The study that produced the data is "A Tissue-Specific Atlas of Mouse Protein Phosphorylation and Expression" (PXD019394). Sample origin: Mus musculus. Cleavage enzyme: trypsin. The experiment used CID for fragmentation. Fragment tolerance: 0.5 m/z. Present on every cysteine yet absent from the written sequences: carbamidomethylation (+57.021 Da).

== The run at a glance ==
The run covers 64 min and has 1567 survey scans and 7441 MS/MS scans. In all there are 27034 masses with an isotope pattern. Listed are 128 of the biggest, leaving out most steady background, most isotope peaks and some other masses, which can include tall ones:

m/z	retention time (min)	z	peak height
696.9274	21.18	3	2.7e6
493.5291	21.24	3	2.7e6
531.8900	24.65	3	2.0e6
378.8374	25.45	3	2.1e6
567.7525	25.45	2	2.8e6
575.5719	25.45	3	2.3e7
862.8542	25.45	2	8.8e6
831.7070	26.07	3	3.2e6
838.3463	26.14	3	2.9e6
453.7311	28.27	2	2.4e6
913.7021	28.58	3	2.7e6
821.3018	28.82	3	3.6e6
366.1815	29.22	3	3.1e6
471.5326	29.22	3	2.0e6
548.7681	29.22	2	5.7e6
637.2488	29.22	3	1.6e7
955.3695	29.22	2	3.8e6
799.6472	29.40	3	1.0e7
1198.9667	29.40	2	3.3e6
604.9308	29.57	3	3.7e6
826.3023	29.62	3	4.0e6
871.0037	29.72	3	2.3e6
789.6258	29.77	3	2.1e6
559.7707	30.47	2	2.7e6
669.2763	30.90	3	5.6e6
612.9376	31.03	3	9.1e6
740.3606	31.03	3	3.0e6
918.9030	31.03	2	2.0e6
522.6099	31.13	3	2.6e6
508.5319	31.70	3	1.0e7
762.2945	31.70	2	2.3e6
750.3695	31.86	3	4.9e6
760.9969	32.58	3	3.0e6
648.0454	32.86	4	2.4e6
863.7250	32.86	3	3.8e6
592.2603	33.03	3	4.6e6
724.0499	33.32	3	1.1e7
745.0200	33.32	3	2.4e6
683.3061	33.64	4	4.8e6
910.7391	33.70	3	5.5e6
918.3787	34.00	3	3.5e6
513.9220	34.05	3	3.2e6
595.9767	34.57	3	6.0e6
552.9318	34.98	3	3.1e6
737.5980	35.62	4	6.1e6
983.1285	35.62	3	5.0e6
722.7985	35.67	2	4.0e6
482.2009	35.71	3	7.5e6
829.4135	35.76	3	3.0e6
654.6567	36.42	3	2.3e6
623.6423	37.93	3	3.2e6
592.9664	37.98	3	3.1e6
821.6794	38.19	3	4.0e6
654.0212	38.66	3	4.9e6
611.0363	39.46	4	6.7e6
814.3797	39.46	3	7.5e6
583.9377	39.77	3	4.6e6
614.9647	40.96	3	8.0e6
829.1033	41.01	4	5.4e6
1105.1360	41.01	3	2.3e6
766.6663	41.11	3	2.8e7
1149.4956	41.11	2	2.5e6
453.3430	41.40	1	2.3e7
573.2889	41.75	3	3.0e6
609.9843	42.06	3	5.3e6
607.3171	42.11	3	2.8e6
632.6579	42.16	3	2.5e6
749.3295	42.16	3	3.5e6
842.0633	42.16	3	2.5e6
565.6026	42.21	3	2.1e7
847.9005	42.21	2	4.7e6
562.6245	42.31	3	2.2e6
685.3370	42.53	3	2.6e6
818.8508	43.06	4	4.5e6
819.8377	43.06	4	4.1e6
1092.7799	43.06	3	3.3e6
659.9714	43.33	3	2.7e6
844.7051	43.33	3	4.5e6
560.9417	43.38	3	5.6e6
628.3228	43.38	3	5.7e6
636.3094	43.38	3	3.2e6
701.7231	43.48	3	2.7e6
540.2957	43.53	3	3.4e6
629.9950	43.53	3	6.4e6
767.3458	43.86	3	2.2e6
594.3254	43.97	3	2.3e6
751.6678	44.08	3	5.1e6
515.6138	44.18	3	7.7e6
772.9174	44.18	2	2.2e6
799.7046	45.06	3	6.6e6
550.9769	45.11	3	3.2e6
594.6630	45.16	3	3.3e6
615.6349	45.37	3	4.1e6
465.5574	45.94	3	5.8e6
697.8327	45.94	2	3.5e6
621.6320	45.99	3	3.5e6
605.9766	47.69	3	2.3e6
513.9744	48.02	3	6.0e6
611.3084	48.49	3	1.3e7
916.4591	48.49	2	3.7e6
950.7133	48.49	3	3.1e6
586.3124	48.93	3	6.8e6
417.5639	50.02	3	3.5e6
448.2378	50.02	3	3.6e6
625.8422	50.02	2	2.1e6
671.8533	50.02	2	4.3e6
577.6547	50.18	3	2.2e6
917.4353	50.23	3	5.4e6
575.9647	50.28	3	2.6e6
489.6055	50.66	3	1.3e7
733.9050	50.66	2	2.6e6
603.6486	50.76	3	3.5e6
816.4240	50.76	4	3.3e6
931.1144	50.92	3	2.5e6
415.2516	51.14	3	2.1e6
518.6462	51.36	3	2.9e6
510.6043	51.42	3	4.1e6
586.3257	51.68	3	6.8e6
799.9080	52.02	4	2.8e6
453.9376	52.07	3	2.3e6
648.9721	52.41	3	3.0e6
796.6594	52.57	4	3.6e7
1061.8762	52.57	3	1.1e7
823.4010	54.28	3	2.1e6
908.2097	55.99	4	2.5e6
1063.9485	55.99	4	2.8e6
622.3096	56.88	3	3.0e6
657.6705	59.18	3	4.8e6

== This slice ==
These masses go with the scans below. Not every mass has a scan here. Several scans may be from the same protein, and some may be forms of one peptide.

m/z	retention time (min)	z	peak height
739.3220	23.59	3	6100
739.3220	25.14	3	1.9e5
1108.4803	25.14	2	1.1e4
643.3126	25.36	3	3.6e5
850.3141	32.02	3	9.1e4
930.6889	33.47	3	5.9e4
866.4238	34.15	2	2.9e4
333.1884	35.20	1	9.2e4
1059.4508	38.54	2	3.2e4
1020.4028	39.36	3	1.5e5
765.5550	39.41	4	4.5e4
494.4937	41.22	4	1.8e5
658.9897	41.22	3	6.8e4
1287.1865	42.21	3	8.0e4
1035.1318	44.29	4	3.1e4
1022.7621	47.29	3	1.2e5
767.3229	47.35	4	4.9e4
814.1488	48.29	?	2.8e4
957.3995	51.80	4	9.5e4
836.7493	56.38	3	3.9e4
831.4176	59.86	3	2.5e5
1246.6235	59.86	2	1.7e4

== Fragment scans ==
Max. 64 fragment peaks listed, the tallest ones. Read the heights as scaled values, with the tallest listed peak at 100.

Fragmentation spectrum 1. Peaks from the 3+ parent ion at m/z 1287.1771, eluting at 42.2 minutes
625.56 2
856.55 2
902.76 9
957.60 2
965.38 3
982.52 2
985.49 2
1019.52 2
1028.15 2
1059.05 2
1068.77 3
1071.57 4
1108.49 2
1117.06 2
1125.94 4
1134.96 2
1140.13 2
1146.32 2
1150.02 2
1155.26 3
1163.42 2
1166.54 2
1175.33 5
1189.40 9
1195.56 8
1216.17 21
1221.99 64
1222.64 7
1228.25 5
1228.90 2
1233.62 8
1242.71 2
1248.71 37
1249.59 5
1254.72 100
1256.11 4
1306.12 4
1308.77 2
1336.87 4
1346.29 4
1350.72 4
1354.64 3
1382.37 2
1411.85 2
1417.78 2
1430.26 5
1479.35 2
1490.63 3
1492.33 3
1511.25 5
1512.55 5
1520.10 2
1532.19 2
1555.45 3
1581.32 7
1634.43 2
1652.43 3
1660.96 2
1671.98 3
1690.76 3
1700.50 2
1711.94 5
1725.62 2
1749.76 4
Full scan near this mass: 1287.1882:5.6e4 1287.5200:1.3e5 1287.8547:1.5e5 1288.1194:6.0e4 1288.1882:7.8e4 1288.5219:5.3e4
Interpretation: unknown

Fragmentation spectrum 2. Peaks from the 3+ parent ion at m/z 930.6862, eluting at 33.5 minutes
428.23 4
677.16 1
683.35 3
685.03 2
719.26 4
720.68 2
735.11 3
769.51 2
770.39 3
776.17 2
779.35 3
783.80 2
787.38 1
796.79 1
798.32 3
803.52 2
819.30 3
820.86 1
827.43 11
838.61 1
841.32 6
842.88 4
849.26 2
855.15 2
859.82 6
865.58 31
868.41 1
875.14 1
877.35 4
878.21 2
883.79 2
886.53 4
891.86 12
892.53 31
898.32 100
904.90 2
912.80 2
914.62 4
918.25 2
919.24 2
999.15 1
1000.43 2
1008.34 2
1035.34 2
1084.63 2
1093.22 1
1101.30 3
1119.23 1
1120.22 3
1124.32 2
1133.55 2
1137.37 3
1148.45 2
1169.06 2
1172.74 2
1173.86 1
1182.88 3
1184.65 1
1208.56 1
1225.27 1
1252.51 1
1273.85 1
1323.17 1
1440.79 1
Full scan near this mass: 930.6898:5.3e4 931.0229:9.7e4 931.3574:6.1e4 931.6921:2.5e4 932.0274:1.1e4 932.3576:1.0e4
Interpretation: LSKS[Phospho]GS[Phospho]EDEMKDADES[Phospho]PGSGDAPLK (speculative); else LS[Phospho]KS[Phospho]GSEDEMKDADES[Phospho]PGSGDAPLK (speculative); else LS[Phospho]KSGS[Phospho]EDEMKDADES[Phospho]PGSGDAPLK (speculative)
The doubt is over which residue is modified.
Protein: Calmegin (Clgn, P52194), if the peptide is right
Annotated peaks, taking the likeliest candidate: 428.23 is y4, 735.11 is y15-H3PO4^2, 779.35 is b22-H3PO4^3, 827.43 is b14^2, 841.32 is y9, 842.88 is b15-H3PO4^2, 891.86 is b15^2, 898.32 is parent-H3PO4^3, 904.90 is y17-H2O^2, 1008.34 is y10, 1137.37 is y11

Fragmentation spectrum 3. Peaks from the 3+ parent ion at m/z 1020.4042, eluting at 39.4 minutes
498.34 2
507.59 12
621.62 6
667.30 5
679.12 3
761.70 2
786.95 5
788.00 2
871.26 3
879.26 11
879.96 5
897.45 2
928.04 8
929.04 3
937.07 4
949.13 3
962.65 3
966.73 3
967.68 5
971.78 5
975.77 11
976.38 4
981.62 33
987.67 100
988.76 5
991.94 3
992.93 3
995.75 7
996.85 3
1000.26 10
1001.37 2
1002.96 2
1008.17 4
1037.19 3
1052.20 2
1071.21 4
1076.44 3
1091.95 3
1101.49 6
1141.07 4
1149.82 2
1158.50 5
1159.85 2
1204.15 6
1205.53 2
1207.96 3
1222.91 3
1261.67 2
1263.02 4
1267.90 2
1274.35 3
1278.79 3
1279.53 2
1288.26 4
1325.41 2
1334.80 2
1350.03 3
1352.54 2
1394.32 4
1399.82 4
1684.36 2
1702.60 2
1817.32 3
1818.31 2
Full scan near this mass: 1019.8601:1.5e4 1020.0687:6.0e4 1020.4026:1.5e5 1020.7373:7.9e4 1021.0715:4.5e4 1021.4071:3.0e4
Interpretation: GTLDEEDEEADS[Phospho]DTDDIDHRVTEESR isolated at M+1 (firm)
Protein: GPN-loop GTPase 1 (Gpn1, Q8VCE2)
Annotated peaks: 507.59 is y8^2, 786.95 is y13^2, 871.26 is b8-H2O, 879.26 is y15-H3PO4^2, 928.04 is y15^2, 987.67 is parent-H3PO4^3, 1000.26 is b9-H2O, 1001.37 is b9-H2O iso1, 1091.95 is b19^2, 1158.50 is y20-H3PO4^2, 1222.91 is y21-H3PO4^2, 1334.80 is b23^2, 1350.03 is b24-H3PO4^2, 1702.60 is b15

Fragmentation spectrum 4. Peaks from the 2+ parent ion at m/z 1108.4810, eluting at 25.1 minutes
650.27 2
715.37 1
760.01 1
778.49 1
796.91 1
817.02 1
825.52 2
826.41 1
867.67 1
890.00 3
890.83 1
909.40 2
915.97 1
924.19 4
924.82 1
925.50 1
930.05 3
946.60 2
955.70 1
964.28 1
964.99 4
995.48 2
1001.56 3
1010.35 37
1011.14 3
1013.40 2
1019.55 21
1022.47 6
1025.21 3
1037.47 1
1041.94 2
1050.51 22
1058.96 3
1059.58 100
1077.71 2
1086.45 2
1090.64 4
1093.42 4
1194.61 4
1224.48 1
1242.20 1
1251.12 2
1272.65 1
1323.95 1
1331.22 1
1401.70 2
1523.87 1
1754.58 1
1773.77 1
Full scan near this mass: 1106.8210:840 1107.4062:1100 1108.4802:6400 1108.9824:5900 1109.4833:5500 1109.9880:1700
Interpretation: T[Phospho]ASEGS[Phospho]EAETPEAPKQPAKK (tentative); else TAS[Phospho]EGS[Phospho]EAETPEAPKQPAKK (speculative)
The doubt is over which residue is modified.
Protein: La-related protein 7 (Larp7, Q05CL8), if the peptide is right
Annotated peaks, taking the likeliest candidate: 890.00 is y17-H3PO4^2, 924.19 is b9-H3PO4, 930.05 is y17-H2O^2, 1025.21 is b10-H3PO4, 1059.58 is parent-H3PO4^2, 1093.42 is y10, 1194.61 is y11

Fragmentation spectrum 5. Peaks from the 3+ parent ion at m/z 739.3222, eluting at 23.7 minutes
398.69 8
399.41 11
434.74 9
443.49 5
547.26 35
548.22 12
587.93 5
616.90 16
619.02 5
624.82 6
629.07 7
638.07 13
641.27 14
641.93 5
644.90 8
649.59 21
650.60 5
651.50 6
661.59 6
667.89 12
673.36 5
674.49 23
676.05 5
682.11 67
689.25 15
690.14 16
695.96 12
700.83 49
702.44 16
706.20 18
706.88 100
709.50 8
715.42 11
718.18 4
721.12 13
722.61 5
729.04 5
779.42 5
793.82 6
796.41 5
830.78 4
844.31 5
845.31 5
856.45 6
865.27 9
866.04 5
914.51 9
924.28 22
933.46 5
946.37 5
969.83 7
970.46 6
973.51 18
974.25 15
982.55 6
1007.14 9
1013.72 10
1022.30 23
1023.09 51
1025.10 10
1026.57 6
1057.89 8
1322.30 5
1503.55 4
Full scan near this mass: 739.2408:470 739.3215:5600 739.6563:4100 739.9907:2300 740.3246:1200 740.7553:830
Interpretation: TASEGS[Phospho]EAET[Phospho]PEAPKQPAKK (good); else TAS[Phospho]EGSEAET[Phospho]PEAPKQPAKK (speculative)
The doubt is over which residue is modified.
Protein: La-related protein 7 (Larp7, Q05CL8)
Annotated peaks, taking the likeliest candidate: 398.69 is y7^2, 443.49 is y4, 547.26 is y10^2, 638.07 is y11^2, 682.11 is y18^3, 689.25 is y13-H3PO4^2, 702.44 is y12^2, 706.88 is parent-H3PO4^3, 715.42 is b8-H3PO4, 729.04 is y13-H2O^2, 779.42 is y7-NH3, 796.41 is y7, 844.31 is b9-H3PO4, 865.27 is y16-H3PO4^2, 914.51 is y16^2, 924.28 is b9-H2O, 973.51 is y18-H3PO4^2, 1013.72 is y18-H2O^2, 1022.30 is y18^2, 1026.57 is b19-H2O^2, 1057.89 is y19^2

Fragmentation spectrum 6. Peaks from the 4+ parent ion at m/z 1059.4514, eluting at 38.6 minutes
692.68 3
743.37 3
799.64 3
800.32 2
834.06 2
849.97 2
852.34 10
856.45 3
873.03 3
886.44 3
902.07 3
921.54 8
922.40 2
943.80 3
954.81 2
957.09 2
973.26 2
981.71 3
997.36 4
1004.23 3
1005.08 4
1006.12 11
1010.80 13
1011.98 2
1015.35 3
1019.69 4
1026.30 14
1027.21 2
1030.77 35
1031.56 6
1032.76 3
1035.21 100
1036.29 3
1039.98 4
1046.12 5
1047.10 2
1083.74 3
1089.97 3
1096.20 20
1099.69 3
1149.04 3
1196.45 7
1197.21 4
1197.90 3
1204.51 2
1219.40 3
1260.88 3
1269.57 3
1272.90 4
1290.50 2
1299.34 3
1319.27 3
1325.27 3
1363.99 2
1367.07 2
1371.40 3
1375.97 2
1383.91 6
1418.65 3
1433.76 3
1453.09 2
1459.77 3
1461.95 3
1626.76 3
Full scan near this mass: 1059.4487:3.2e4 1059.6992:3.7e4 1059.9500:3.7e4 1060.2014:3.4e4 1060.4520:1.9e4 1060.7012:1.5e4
Interpretation: NTADHDES[Phospho]PPRTPTGNAPSSESDIDISS[Phospho]PNVSHDESIAK (speculative); else NTADHDES[Phospho]PPRTPTGNAPSSES[Phospho]DIDISSPNVSHDESIAK (speculative); else NTADHDES[Phospho]PPRTPTGNAPS[Phospho]SESDIDISSPNVSHDESIAK (speculative); else NTADHDES[Phospho]PPRTPTGNAPSS[Phospho]ESDIDISSPNVSHDESIAK (speculative)
The doubt is over which residue is modified.
Protein: Histone acetyltransferase KAT7 (Kat7, Q5SVQ0), if the peptide is right
Annotated peaks, taking the likeliest candidate: 852.34 is b8-H3PO4, 886.44 is y8, 1030.77 is y30-H3PO4^3 or y29^3, 1035.21 is parent-H3PO4^4, 1096.20 is y31^3, 1099.69 is y10, 1196.45 is y11

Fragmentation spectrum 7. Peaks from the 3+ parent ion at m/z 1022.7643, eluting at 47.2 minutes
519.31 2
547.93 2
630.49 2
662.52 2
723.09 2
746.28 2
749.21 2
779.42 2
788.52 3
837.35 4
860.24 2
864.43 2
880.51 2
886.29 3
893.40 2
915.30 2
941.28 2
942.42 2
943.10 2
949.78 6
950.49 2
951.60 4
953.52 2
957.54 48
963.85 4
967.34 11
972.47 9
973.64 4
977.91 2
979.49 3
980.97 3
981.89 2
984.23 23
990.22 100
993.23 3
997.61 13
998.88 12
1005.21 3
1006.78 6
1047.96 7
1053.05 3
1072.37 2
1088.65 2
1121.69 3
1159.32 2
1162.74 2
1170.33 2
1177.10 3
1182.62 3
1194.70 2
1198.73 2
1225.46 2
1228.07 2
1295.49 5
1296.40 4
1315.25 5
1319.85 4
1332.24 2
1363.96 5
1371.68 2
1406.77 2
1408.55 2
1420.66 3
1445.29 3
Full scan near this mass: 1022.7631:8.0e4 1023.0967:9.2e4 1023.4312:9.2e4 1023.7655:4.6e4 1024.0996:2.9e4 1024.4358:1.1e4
Interpretation: KISVSDLNDPIILS[Phospho]S[Phospho]DDDDDDDDRTK (firm)
Protein: Sentrin-specific protease 6 (Senp6, B7ZWN9)
Annotated peaks: 630.49 is b6, 788.52 is b14^2, 837.35 is y14-H3PO4^2, 886.29 is y14^2, 943.10 is y15^2, 950.49 is y16-H3PO4^2, 972.47 is b9, 973.64 is b9 iso1, 979.49 is y8, 990.22 is parent-H3PO4^3, 998.88 is y17-H3PO4^2, 1047.96 is y17^2, 1053.05 is b19-H3PO4^2, 1182.62 is b11, 1225.46 is b22-H3PO4^2, 1363.96 is y24-H3PO4^2, 1420.66 is y25-H3PO4^2

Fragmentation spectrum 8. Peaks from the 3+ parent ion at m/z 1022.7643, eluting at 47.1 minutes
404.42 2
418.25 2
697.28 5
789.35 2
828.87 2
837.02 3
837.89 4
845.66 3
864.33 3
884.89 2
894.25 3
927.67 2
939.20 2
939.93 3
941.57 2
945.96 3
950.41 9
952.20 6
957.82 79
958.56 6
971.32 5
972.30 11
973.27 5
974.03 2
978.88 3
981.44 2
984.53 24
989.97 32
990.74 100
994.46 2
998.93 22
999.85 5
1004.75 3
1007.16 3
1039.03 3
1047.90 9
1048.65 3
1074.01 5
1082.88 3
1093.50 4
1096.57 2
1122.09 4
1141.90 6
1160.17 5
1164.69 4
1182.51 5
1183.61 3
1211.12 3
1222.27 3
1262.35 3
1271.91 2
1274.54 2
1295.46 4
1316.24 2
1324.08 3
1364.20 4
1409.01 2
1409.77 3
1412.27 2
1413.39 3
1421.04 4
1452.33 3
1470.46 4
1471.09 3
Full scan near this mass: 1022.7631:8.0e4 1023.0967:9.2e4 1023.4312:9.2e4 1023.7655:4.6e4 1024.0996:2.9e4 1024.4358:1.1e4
The same precursor as scan 7 and at about the same time. The peaks in common include scan 7's b9, b11 and y17^2.
Interpretation: KISVSDLNDPIILS[Phospho]S[Phospho]DDDDDDDDRTK (good)
Protein: Sentrin-specific protease 6 (Senp6, B7ZWN9)
Annotated peaks: 404.42 is y3, 697.28 is y12-H3PO4^2, 864.33 is y7, 950.41 is y16-H3PO4^2, 972.30 is b9, 973.27 is b9 iso1, 989.97 is parent-H3PO4^3, 998.93 is y17-H3PO4^2, 1047.90 is y17^2, 1164.69 is b11-H2O, 1182.51 is b11, 1183.61 is b11 iso1, 1274.54 is b22^2, 1364.20 is y24-H3PO4^2

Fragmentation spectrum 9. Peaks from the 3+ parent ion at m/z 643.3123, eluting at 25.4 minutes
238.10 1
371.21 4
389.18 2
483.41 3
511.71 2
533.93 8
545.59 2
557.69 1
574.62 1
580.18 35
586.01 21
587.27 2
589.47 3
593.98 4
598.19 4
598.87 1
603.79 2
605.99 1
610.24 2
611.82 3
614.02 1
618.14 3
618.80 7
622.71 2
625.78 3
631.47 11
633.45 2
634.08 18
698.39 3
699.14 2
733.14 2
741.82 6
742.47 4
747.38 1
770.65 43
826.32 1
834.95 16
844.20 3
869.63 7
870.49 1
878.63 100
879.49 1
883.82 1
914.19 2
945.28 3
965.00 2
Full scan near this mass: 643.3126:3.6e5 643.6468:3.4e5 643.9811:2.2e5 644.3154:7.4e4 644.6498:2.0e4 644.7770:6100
Compared with scan 5, this peptide measures about 288.03 Da lighter. Shifted by that mass, divided by the ion's charge: that scan's y16^2 to 770.65 (y15^2 here), y18^2 to 878.63 (y17^2 here), y19^2 to 914.19 (y18^2 here).
Interpretation: TASEGSEAETPEAPKQPAK (firm)
Protein: La-related protein 7 (Larp7, Q05CL8)
Annotated peaks: 371.21 is b4-H2O, 483.41 is y9^2, 533.93 is y10^2, 580.18 is y17-H2O^3, 586.01 is y17^3 or b12-H2O^2, 589.47 is y11-H2O^2, 598.19 is y11^2, 634.08 is y12^2, 698.39 is y13^2, 741.82 is y14^2, 770.65 is y15^2, 834.95 is y16^2, 878.63 is y17^2, 914.19 is y18^2

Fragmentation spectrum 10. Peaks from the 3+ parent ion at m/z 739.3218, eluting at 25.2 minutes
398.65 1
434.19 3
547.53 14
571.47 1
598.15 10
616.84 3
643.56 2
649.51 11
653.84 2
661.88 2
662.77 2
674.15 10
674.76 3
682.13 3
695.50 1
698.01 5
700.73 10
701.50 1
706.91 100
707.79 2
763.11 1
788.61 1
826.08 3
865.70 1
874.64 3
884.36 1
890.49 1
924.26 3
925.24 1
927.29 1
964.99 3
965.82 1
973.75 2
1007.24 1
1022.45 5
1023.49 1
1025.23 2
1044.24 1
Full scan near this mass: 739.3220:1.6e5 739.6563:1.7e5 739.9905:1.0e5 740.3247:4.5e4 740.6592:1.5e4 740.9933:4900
Interpretation: TAS[Phospho]EGS[Phospho]EAETPEAPKQPAKK (tentative); else TAS[Phospho]EGSEAET[Phospho]PEAPKQPAKK (speculative); else T[Phospho]ASEGS[Phospho]EAETPEAPKQPAKK (speculative); else TASEGS[Phospho]EAET[Phospho]PEAPKQPAKK (speculative)
The doubt is over which residue is modified.
Protein: La-related protein 7 (Larp7, Q05CL8), if the peptide is right
Annotated peaks, taking the likeliest candidate: 434.19 is y8^2, 547.53 is y10^2, 598.15 is y11^2, 649.51 is y18-H3PO4^3, 682.13 is y18^3, 698.01 is y13^2, 706.91 is parent-H3PO4^3, 874.64 is y16^2, 924.26 is b9-H3PO4, 925.24 is b9-H3PO4 iso1

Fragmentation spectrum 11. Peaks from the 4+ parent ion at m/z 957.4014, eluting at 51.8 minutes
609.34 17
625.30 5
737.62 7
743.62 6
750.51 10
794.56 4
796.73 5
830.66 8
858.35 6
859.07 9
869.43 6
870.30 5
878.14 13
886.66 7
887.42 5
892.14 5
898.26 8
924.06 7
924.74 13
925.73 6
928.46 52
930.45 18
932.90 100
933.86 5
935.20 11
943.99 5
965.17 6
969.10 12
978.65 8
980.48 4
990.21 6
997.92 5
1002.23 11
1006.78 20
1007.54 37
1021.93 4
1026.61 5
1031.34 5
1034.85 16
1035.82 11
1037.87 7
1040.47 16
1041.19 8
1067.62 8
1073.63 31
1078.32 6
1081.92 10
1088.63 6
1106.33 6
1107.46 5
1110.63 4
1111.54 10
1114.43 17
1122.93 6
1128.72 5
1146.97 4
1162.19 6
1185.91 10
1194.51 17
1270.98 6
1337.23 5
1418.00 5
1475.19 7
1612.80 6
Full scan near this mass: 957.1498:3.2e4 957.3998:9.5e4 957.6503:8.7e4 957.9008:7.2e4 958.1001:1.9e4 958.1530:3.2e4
Interpretation: SKDYDPYS[Phospho]DGETCSQGSEDNFDKELQQYIQAK isolated at M+1 (fair); else SKDYDPYSDGET[Phospho]CSQGSEDNFDKELQQYIQAK isolated at M+1 (speculative)
The doubt is over which residue is modified.
Protein: Zinc finger CCCH domain-containing protein 8 (Zc3h8, Q9JJ48)
Annotated peaks, taking the likeliest candidate: 609.34 is b5, 750.51 is y6, 794.56 is b14-H3PO4^2, 830.66 is y21^3, 858.35 is b15-H3PO4^2, 869.43 is b7, 930.45 is b17-H3PO4^2, 932.90 is parent-H3PO4^4, 935.20 is y15^2, 978.65 is y16^2, 1034.85 is b18-H2O^2 or y26-H2O^3, 1110.63 is b10-H3PO4, 1111.54 is y28^3, 1114.43 is y19^2, 1194.51 is y20^2, 1418.00 is b24^2

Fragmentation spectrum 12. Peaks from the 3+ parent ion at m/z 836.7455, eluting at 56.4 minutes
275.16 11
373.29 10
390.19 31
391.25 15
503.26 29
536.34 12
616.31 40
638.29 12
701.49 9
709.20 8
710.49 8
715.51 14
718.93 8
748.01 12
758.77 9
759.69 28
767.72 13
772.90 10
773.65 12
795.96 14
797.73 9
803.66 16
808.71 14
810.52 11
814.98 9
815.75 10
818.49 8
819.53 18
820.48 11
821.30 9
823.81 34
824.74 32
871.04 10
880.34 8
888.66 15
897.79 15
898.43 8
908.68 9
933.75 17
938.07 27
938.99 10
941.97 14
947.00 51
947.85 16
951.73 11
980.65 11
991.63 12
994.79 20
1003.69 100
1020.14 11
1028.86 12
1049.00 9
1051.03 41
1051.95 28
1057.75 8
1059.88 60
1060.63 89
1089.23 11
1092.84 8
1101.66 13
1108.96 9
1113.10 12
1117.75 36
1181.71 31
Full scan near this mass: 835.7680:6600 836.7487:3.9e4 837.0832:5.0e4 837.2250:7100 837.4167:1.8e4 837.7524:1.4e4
Interpretation: THLYTLVM[Oxidation]NPDDTFEVLIDQK (good)
Protein: Calmegin (Clgn, P52194)
Annotated peaks: 275.16 is y2, 390.19 is y3, 503.26 is y4, 616.31 is y5 or b5, 709.20 is b12^2, 710.49 is y12^2, 715.51 is y6, 759.69 is b13^2, 767.72 is y13^2, 823.81 is b14-H2O^2, 938.07 is b16-H2O^2 or y16-H2O^2, 947.00 is y16^2 or b16^2, 991.63 is y8, 1003.69 is b17^2, 1051.03 is b18-H2O^2, 1059.88 is b18^2, 1117.75 is b19^2, 1181.71 is b20^2

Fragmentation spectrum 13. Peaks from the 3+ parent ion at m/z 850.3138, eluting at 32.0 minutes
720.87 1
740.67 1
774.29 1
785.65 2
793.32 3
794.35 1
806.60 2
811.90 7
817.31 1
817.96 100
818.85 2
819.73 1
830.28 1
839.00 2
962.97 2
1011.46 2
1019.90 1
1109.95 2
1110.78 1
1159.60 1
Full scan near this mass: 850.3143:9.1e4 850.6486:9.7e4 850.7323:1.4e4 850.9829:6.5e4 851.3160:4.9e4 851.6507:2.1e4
Interpretation: MTMEEEDKDS[Phospho]EEEKDDSYMK (speculative); else MTMEEEDKDSEEEKDDS[Phospho]YMK (speculative)
The doubt is over which residue is modified.
Protein: Ubiquitin carboxyl-terminal hydrolase 16 (Usp16, Q99LG0), if the peptide is right
Annotated peaks, taking the likeliest candidate: 793.32 is y13-H3PO4^2, 806.60 is y19^3, 817.96 is parent-H3PO4^3

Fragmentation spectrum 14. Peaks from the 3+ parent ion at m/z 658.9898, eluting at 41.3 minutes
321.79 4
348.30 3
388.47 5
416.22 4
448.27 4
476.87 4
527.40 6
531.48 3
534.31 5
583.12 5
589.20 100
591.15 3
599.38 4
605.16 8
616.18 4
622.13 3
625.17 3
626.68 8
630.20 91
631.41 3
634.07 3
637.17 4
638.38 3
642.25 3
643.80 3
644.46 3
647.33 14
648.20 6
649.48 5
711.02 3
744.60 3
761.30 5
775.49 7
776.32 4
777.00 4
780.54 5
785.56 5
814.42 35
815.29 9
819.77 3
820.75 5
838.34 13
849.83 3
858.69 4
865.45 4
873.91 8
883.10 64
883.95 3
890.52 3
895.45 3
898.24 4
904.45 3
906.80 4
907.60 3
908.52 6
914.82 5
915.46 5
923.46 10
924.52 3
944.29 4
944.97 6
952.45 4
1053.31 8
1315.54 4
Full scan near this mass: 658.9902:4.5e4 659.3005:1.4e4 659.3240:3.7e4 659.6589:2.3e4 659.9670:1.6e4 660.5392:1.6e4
Interpretation: PLHGQDLFYEDEDLRK (firm)
Protein: Phosphofurin acidic cluster sorting protein 1 (Pacs1, Q8K212)
Annotated peaks: 348.30 is b3, 416.22 is y3, 531.48 is y4, 534.31 is y8^2, 589.20 is y14^3, 630.20 is b6-H2O, 761.30 is b7, 775.49 is y6, 776.32 is y6 iso1, 780.54 is b13^2, 814.42 is y13^2, 883.10 is y14^2, 904.45 is y7, 908.52 is b8, 1315.54 is b11

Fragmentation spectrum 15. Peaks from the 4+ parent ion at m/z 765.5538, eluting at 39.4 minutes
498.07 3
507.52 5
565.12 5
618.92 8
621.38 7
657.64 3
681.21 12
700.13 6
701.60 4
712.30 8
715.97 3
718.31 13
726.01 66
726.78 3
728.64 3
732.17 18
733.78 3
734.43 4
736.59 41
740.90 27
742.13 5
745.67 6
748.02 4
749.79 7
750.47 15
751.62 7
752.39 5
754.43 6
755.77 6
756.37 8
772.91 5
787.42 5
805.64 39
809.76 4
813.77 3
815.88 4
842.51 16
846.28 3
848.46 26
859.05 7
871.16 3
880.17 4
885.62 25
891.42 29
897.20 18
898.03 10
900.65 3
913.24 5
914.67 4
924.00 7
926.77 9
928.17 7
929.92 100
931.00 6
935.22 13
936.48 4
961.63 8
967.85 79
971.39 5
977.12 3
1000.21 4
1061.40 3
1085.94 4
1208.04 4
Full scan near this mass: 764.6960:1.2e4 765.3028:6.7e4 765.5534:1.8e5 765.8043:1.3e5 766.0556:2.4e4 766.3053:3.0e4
Interpretation: GTLDEEDEEADS[Phospho]DTDDIDHRVTEESR isolated at M+1 (tentative); else GTLDEEDEEADSDT[Phospho]DDIDHRVTEESR isolated at M+1 (speculative)
The doubt is over which residue is modified.
Protein: GPN-loop GTPase 1 (Gpn1, Q8VCE2), if the peptide is right
Annotated peaks, taking the likeliest candidate: 681.21 is y17^3, 736.59 is y12^2, 740.90 is parent-H3PO4^4, 805.64 is y20^3, 848.46 is y21^3, 891.42 is y22^3, 929.92 is y23^3, 936.48 is y16-H3PO4^2, 967.85 is y24^3

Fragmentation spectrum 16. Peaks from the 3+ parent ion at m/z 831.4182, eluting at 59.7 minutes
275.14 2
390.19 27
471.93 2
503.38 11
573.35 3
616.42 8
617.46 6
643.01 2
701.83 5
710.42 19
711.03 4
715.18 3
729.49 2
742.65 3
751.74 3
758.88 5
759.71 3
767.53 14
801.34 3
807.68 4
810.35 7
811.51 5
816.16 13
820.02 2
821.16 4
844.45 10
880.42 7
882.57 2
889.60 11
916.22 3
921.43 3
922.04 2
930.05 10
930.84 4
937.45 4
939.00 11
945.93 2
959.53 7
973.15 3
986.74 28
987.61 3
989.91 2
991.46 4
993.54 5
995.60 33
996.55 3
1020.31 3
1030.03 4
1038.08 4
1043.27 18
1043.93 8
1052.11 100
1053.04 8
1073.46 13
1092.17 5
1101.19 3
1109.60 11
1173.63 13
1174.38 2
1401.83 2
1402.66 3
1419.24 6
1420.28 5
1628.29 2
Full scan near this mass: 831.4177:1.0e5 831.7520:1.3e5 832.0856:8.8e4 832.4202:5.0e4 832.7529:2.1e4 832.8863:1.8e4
Compared with scan 12, the neutral mass is about 15.98 Da lighter. Recurring here: scan 12's y2, y3, y4, y8, y12^2 and y13^2. Shifted by that mass, divided by the ion's charge: that scan's b17^2 to 995.60, b18^2 to 1052.11, b19^2 to 1109.60, b20^2 to 1173.63.
Interpretation: THLYTLVMNPDDTFEVLIDQK (firm)
Protein: Calmegin (Clgn, P52194)
Annotated peaks: 275.14 is y2, 390.19 is y3, 503.38 is y4, 616.42 is y5, 710.42 is y12^2, 729.49 is b6, 767.53 is y13^2, 816.16 is b14-H2O^2, 844.45 is y7, 880.42 is b15-H2O^2, 882.57 is y15^2, 889.60 is b15^2, 930.05 is b16-H2O^2 or y16-H2O^2, 939.00 is y16^2 or b16^2, 959.53 is b8, 986.74 is b17-H2O^2, 991.46 is y8, 995.60 is b17^2, 1043.27 is b18-H2O^2, 1052.11 is b18^2, 1073.46 is b9, 1109.60 is b19^2, 1173.63 is b20^2, 1402.66 is y12-NH3

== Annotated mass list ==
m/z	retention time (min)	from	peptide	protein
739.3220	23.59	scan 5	TASEGS[Phospho]EAET[Phospho]PEAPKQPAKK (site uncertain)	Larp7
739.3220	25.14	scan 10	TAS[Phospho]EGS[Phospho]EAETPEAPKQPAKK (only a guess)	Larp7, if the peptide is right
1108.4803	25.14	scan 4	T[Phospho]ASEGS[Phospho]EAETPEAPKQPAKK (only a guess)	Larp7, if the peptide is right
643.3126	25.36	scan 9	TASEGSEAETPEAPKQPAK	Larp7
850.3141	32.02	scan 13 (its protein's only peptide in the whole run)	MTMEEEDKDS[Phospho]EEEKDDSYMK (only a guess)	Usp16, if the peptide is right (rests on one peptide)
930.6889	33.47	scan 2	LSKS[Phospho]GS[Phospho]EDEMKDADES[Phospho]PGSGDAPLK (only a guess)	Clgn, if the peptide is right
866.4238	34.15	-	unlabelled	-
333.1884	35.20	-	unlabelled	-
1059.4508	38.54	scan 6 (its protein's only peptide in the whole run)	NTADHDES[Phospho]PPRTPTGNAPSSESDIDISS[Phospho]PNVSHDESIAK (only a guess)	Kat7, if the peptide is right (rests on one peptide)
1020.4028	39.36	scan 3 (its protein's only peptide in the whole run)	GTLDEEDEEADS[Phospho]DTDDIDHRVTEESR isolated at M+1	Gpn1 (rests on one peptide)
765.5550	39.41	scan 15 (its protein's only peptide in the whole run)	GTLDEEDEEADS[Phospho]DTDDIDHRVTEESR isolated at M+1 (uncertain)	Gpn1, if the peptide is right (rests on one peptide)
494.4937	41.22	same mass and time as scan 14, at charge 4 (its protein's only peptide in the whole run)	PLHGQDLFYEDEDLRK	Pacs1 (rests on one peptide)
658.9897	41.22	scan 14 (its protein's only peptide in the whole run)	PLHGQDLFYEDEDLRK	Pacs1 (rests on one peptide)
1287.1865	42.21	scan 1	unlabelled	-
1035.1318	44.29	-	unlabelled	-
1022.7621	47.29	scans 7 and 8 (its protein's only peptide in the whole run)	KISVSDLNDPIILS[Phospho]S[Phospho]DDDDDDDDRTK	Senp6 (rests on one peptide)
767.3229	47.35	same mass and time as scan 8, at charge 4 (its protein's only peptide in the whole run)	KISVSDLNDPIILS[Phospho]S[Phospho]DDDDDDDDRTK	Senp6 (rests on one peptide)
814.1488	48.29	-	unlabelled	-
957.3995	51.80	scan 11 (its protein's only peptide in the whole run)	SKDYDPYS[Phospho]DGETCSQGSEDNFDKELQQYIQAK isolated at M+1 (site uncertain)	Zc3h8 (rests on one peptide)
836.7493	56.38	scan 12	THLYTLVM[Oxidation]NPDDTFEVLIDQK	Clgn
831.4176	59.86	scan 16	THLYTLVMNPDDTFEVLIDQK	Clgn
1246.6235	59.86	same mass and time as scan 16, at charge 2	THLYTLVMNPDDTFEVLIDQK	Clgn

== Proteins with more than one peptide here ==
- Scans 5 and 9: 2 peptides of La-related protein 7 (Larp7, Q05CL8). These scans cover residues 251-270 of its 570 residues. Scans 4 and 10 may belong here too.